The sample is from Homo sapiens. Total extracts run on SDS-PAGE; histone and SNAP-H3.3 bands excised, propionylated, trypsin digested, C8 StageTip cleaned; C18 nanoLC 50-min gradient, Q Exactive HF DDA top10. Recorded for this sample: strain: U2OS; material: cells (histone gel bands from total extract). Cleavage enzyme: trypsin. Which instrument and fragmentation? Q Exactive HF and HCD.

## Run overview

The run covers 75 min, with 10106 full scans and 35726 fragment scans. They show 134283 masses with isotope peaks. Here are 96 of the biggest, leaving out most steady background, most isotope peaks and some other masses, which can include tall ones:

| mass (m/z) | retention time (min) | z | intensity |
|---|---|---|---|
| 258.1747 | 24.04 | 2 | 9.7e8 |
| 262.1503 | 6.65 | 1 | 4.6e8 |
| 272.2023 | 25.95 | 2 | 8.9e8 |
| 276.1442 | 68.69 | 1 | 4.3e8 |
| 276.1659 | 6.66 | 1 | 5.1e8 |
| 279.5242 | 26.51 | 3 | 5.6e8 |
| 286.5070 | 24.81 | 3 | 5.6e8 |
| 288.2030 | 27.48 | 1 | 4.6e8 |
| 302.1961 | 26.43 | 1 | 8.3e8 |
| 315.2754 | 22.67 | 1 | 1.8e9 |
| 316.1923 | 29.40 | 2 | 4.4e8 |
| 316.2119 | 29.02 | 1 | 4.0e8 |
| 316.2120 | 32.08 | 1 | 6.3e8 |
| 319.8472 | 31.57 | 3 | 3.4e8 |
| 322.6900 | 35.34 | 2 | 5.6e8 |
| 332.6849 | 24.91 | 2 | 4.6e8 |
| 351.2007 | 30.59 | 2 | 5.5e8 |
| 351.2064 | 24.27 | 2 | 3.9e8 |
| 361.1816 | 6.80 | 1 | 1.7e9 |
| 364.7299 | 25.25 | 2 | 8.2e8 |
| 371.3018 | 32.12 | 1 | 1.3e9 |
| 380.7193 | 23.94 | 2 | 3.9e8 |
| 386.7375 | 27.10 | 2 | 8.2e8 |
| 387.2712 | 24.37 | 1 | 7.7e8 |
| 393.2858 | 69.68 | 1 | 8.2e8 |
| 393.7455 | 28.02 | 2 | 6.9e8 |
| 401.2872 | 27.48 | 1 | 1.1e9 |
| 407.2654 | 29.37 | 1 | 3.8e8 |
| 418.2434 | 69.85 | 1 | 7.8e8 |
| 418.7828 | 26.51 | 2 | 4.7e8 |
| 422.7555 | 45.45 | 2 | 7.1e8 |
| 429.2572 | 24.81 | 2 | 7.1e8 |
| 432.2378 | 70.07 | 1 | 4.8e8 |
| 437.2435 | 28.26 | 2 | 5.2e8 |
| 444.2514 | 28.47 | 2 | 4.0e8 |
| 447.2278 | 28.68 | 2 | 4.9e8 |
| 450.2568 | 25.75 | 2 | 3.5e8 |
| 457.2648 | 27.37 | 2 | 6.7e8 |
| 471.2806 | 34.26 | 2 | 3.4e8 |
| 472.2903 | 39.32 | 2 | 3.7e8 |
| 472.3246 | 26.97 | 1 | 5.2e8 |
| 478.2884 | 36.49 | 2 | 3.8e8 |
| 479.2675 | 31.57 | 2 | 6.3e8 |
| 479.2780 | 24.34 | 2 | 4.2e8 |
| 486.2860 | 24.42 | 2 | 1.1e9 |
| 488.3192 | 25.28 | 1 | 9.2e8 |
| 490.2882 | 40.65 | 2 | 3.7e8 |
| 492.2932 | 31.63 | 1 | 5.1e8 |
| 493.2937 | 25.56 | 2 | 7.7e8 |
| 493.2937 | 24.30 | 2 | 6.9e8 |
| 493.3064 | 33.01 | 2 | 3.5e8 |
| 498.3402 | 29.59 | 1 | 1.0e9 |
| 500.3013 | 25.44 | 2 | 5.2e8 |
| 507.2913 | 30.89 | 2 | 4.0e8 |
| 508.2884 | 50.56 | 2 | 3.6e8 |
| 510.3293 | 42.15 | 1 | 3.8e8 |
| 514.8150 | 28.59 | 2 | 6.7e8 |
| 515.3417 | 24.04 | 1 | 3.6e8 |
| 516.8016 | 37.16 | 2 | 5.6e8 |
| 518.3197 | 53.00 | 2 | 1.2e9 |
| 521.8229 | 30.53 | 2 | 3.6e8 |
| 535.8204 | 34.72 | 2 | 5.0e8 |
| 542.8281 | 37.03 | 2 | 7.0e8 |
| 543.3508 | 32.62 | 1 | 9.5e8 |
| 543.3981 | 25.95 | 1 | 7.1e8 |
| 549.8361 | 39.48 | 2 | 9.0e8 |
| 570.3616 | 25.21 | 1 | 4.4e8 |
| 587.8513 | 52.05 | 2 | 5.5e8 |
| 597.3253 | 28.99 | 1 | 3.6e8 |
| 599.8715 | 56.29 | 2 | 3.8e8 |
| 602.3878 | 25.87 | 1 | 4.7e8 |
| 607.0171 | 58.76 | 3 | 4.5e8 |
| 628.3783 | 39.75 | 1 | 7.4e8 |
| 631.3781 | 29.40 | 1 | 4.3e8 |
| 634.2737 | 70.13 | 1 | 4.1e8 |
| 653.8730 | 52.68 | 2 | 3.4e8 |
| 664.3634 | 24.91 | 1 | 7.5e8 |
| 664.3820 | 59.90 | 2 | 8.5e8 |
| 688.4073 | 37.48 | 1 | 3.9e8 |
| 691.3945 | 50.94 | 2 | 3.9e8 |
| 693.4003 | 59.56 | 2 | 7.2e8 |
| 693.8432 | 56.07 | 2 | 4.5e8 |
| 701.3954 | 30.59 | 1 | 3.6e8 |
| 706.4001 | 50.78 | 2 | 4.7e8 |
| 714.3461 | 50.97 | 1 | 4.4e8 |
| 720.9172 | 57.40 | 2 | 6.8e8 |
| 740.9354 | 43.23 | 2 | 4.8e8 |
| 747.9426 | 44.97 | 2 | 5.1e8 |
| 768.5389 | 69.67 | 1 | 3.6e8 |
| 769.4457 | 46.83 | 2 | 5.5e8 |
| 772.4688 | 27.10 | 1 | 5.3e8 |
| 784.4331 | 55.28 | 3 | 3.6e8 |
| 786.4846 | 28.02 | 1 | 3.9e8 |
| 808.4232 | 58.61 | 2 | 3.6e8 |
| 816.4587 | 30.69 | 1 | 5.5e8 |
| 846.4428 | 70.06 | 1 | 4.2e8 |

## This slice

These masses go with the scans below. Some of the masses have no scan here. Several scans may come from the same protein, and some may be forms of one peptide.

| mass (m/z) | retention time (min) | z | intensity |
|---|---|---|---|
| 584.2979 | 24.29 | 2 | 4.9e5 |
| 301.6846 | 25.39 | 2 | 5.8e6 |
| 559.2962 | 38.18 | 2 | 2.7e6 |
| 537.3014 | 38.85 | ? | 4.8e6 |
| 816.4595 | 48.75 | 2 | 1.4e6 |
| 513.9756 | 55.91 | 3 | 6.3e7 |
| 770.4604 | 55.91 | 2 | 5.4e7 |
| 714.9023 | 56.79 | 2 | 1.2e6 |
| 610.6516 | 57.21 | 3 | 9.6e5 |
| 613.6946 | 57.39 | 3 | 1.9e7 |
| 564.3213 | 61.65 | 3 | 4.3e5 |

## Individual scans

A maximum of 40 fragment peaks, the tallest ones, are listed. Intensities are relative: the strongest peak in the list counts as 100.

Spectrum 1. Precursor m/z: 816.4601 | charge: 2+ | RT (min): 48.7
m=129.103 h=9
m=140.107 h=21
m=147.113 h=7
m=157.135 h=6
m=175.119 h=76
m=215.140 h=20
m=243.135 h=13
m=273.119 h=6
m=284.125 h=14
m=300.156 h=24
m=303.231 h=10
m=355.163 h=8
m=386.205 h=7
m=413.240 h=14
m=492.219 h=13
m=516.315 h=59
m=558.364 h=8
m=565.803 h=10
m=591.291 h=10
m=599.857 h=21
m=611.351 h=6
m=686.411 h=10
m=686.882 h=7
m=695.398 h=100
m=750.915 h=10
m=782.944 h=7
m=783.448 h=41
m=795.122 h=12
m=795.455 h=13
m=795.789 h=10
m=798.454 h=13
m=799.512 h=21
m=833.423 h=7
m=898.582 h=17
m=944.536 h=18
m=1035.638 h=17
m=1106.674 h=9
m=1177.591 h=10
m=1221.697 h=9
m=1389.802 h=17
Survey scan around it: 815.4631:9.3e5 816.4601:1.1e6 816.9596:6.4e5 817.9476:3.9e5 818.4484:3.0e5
Best hit: IEPADAHVLQK[Propionyl]NLK, probability 80%
From: N-alpha-acetyltransferase 50 (NAA50, Q9GZZ1), if the peptide is right
What each peak is:
147.11 → y1
558.36 → y4
686.41 → y5
799.51 → y6
898.58 → y7
1035.64 → y8
1106.67 → y9
1221.70 → y10
611.35 → y10^2
1389.80 → y12
695.40 → y12^2
243.14 → b2
833.42 → b8
129.10 → y1-H2O
686.88 → y12-NH3^2
750.92 → y13-H2O^2
215.14 → a2
284.13 → PAD internal
355.16 → PADA internal
492.22 → PADAH internal
591.29 → PADAHV internal

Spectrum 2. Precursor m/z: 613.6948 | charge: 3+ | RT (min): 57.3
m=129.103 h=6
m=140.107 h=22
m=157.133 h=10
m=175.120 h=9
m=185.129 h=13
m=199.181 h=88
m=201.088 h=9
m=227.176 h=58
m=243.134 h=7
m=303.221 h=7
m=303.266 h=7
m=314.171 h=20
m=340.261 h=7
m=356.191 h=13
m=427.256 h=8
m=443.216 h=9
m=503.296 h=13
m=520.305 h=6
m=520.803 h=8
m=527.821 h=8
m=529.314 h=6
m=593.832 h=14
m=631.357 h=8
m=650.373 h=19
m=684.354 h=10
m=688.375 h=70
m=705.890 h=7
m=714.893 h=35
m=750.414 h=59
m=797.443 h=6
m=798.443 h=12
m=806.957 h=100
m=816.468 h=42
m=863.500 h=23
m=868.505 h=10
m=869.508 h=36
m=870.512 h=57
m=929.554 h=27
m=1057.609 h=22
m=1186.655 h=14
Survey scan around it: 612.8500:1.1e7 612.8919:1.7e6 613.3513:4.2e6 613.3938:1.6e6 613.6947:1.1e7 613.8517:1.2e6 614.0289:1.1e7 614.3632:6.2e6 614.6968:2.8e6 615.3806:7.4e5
Best hit: ILLAELEQLKGQGK[Propionyl]SR, probability 75%
From: Vimentin (VIM, P08670), if the peptide is right
What each peak is:
175.12 → y1
503.30 → y4
631.36 → y5
688.38 → y6
816.47 → y7
929.55 → y8
1057.61 → y9
529.31 → y9^2
1186.66 → y10
593.83 → y10^2
650.37 → y11^2
714.89 → y12^2
750.41 → y13^2
806.96 → y14^2
863.50 → y15^2
227.18 → b2
340.26 → b3
520.31 → y9-H2O^2
520.80 → y9-NH3^2
705.89 → y12-H2O^2
199.18 → a2
157.13 → LA-CO internal
185.13 → LA internal
201.09 → AE internal
243.13 → EL internal
314.17 → LAE internal
427.26 → LLAE internal
443.22 → AELE internal

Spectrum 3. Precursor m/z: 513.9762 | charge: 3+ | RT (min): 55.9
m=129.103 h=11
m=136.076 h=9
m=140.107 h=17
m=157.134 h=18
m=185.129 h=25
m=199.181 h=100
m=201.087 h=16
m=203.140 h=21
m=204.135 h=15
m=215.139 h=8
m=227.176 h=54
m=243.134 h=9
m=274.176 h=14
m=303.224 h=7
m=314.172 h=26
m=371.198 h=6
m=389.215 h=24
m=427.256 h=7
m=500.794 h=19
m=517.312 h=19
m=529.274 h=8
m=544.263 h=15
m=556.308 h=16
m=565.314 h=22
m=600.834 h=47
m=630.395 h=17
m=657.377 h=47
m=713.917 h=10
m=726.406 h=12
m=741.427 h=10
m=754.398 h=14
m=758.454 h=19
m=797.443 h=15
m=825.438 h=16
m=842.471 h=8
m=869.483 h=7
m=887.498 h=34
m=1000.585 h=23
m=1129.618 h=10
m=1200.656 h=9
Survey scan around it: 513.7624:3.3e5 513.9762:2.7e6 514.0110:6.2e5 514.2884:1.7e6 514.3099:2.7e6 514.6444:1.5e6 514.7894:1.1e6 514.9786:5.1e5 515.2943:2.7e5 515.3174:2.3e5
Best hit: ILLAELEQLKGQGK, probability 99%
From: Vimentin (VIM, P08670)
What each peak is:
204.14 → y2
389.22 → y4
517.31 → y5
630.40 → y6
758.45 → y7
887.50 → y8
1000.59 → y9
500.79 → y9^2
1129.62 → y10
565.31 → y10^2
1200.66 → y11
600.83 → y11^2
657.38 → y12^2
713.92 → y13^2
227.18 → b2
129.10 → y1-H2O
741.43 → y7-NH3
869.48 → y8-H2O
556.31 → y10-H2O^2
199.18 → a2
157.13 → LA-CO internal
185.13 → LA internal
201.09 → AE internal
215.14 → EL-CO internal
243.13 → EL internal
314.17 → LAE internal
427.26 → LLAE internal

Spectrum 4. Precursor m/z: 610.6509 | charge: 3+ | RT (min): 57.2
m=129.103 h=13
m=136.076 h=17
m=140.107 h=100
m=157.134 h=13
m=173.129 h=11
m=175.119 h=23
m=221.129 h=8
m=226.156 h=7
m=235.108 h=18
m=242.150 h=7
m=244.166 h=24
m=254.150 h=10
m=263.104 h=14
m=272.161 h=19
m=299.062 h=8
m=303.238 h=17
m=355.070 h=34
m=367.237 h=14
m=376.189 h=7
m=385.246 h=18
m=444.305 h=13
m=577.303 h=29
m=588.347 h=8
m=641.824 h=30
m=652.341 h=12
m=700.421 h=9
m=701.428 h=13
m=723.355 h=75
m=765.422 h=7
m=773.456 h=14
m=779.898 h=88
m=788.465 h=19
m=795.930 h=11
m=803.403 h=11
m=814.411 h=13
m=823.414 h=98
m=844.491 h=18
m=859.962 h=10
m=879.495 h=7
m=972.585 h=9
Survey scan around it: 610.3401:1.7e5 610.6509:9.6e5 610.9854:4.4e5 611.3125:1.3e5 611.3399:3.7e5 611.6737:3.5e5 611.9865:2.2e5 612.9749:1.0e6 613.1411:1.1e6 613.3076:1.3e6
Best hit: K[Propionyl]SLYESFVSSSDRLR, probability 85%
From: Negative elongation factor E (NELFE, P18615)
What each peak is:
175.12 → y1
444.31 → y3
577.30 → y10^2
641.82 → y11^2
723.36 → y12^2
779.90 → y13^2
823.41 → y14^2
272.16 → b2
385.25 → b3
803.40 → y7-NH3
814.41 → y14-H2O^2
254.15 → b2-H2O
367.24 → b3-H2O
157.13 → a1
244.17 → a2
235.11 → SF internal
136.08 → imm. Y

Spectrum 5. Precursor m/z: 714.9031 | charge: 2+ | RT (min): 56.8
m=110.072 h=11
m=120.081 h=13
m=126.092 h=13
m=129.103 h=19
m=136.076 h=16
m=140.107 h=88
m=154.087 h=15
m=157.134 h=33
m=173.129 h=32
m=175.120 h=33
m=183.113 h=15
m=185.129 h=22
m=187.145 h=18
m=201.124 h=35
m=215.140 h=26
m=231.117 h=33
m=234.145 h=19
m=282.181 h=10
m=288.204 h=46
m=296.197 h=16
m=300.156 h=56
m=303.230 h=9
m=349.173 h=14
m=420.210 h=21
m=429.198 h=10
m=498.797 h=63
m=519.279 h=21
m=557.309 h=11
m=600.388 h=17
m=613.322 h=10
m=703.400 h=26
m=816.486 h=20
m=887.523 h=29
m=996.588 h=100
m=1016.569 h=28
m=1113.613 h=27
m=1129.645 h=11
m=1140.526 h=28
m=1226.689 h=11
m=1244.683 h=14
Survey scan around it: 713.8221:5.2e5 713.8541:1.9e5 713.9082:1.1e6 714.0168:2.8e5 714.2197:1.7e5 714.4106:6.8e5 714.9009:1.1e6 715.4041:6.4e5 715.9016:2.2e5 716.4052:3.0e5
Best hit: LADLEALK[Propionyl]VADSK, probability 90%
From: Ribonuclease H2 subunit A (RNASEH2A, O75792)
What each peak is:
234.15 → y2
349.17 → y3
420.21 → y4
519.28 → y5
703.40 → y6
816.49 → y7
887.52 → y8
1016.57 → y9
1129.65 → y10
1244.68 → y11
185.13 → b2
300.16 → b3
613.32 → b6
129.10 → y1-H2O
157.13 → a2
429.20 → ADLE internal

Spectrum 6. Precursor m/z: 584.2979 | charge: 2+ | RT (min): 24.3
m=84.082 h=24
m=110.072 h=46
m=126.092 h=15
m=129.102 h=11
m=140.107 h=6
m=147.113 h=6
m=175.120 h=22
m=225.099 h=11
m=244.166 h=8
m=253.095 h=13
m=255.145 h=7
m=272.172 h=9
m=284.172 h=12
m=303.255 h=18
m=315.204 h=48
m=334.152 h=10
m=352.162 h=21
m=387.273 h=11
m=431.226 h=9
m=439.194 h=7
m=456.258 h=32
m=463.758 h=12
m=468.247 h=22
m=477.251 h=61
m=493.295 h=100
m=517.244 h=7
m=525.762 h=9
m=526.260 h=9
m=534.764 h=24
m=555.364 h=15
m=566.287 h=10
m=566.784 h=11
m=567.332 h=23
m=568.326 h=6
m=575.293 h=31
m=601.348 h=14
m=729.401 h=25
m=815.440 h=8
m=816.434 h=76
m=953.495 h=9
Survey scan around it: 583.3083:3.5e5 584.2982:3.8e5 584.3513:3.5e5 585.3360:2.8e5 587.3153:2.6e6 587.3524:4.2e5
Best hit: VDHSQNQK[Propionyl]R, probability 90%
From: N-alpha-acetyltransferase 50 (NAA50, Q9GZZ1)
What each peak is:
175.12 → y1
601.35 → y4
729.40 → y5
816.43 → y6
953.50 → y7
477.25 → y7^2
534.76 → y8^2
352.16 → b3
439.19 → b4
468.25 → y7-H2O^2
525.76 → y8-H2O^2
334.15 → b3-H2O
575.29 → parent-H2O^2
225.10 → HS internal
253.10 → DH internal
110.07 → imm. H
526.26 → y8-H2O^2 13C

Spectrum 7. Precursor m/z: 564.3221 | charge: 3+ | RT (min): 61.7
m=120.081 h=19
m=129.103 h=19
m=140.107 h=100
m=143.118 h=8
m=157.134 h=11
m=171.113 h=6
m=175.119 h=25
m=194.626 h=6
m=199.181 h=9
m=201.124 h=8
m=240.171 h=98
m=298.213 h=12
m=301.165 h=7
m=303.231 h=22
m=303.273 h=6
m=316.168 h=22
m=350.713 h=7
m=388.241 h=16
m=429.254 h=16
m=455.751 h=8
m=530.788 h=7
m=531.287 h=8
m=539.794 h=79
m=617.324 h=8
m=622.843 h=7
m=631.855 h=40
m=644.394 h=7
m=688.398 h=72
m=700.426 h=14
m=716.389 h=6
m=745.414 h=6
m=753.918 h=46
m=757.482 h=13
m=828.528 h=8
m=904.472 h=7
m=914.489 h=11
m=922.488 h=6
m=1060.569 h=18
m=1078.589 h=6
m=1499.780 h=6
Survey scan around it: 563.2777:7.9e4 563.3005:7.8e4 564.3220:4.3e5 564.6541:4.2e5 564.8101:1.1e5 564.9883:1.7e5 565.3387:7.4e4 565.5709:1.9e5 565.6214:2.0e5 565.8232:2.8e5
Best hit: K[Propionyl]MLK[Propionyl]PAFIFDGRR, probability 90%
From: UDP-glucose 6-dehydrogenase (UGDH, O60701)
What each peak is:
175.12 → y1
388.24 → y3
194.63 → y3^2
455.75 → y7^2
1078.59 → y9
539.79 → y9^2
631.86 → y10^2
688.40 → y11^2
753.92 → y12^2
316.17 → b2
429.25 → b3
745.41 → y6-H2O
1060.57 → y9-H2O
530.79 → y9-H2O^2
157.13 → a1
298.21 → LK[Propionyl] internal
120.08 → imm. F
531.29 → y9-H2O^2 13C

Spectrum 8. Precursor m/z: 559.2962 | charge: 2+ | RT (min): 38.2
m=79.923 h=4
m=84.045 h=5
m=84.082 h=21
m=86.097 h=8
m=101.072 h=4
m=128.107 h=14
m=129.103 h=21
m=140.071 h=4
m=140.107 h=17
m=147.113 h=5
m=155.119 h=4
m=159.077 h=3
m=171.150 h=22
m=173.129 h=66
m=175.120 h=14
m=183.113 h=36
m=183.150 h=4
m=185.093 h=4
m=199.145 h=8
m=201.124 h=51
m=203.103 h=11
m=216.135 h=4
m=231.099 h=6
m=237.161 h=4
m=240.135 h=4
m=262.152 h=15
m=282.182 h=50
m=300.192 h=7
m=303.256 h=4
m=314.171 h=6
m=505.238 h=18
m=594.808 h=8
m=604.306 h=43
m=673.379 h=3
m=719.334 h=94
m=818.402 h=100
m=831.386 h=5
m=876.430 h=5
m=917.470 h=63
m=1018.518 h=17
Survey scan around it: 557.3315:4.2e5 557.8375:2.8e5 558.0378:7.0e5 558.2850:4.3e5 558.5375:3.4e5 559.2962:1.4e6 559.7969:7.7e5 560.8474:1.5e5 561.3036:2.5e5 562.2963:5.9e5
Best hit: VTVVDVNESR, probability 99%
From: UDP-glucose 6-dehydrogenase (UGDH, O60701)
What each peak is:
175.12 → y1
262.15 → y2
505.24 → y4
604.31 → y5
719.33 → y6
818.40 → y7
917.47 → y8
1018.52 → y9
201.12 → b2
300.19 → b3
183.11 → b2-H2O
282.18 → b3-H2O
173.13 → a2
171.15 → VV-CO internal
199.15 → VV internal
314.17 → VVD internal
84.05 → imm. E-H2O

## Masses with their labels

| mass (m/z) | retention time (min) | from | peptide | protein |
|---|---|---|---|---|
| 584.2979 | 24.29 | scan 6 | VDHSQNQK[Propionyl]R | NAA50 |
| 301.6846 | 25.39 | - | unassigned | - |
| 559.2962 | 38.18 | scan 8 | VTVVDVNESR | UGDH |
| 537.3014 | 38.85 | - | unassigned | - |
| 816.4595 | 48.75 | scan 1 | IEPADAHVLQK[Propionyl]NLK (uncertain) | NAA50, if the peptide is right |
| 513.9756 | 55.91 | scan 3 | ILLAELEQLKGQGK | VIM |
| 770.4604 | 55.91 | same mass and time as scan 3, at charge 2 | ILLAELEQLKGQGK | VIM |
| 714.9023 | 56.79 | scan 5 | LADLEALK[Propionyl]VADSK | RNASEH2A |
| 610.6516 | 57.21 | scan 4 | K[Propionyl]SLYESFVSSSDRLR | NELFE |
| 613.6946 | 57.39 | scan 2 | ILLAELEQLKGQGK[Propionyl]SR (uncertain) | VIM, if the peptide is right |
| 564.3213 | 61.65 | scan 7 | K[Propionyl]MLK[Propionyl]PAFIFDGRR | UGDH |

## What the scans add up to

- Scans 7 and 8: 2 peptides of UDP-glucose 6-dehydrogenase (UGDH, O60701). These scans cover residues 32-41 and 431-443 of its 494 residues.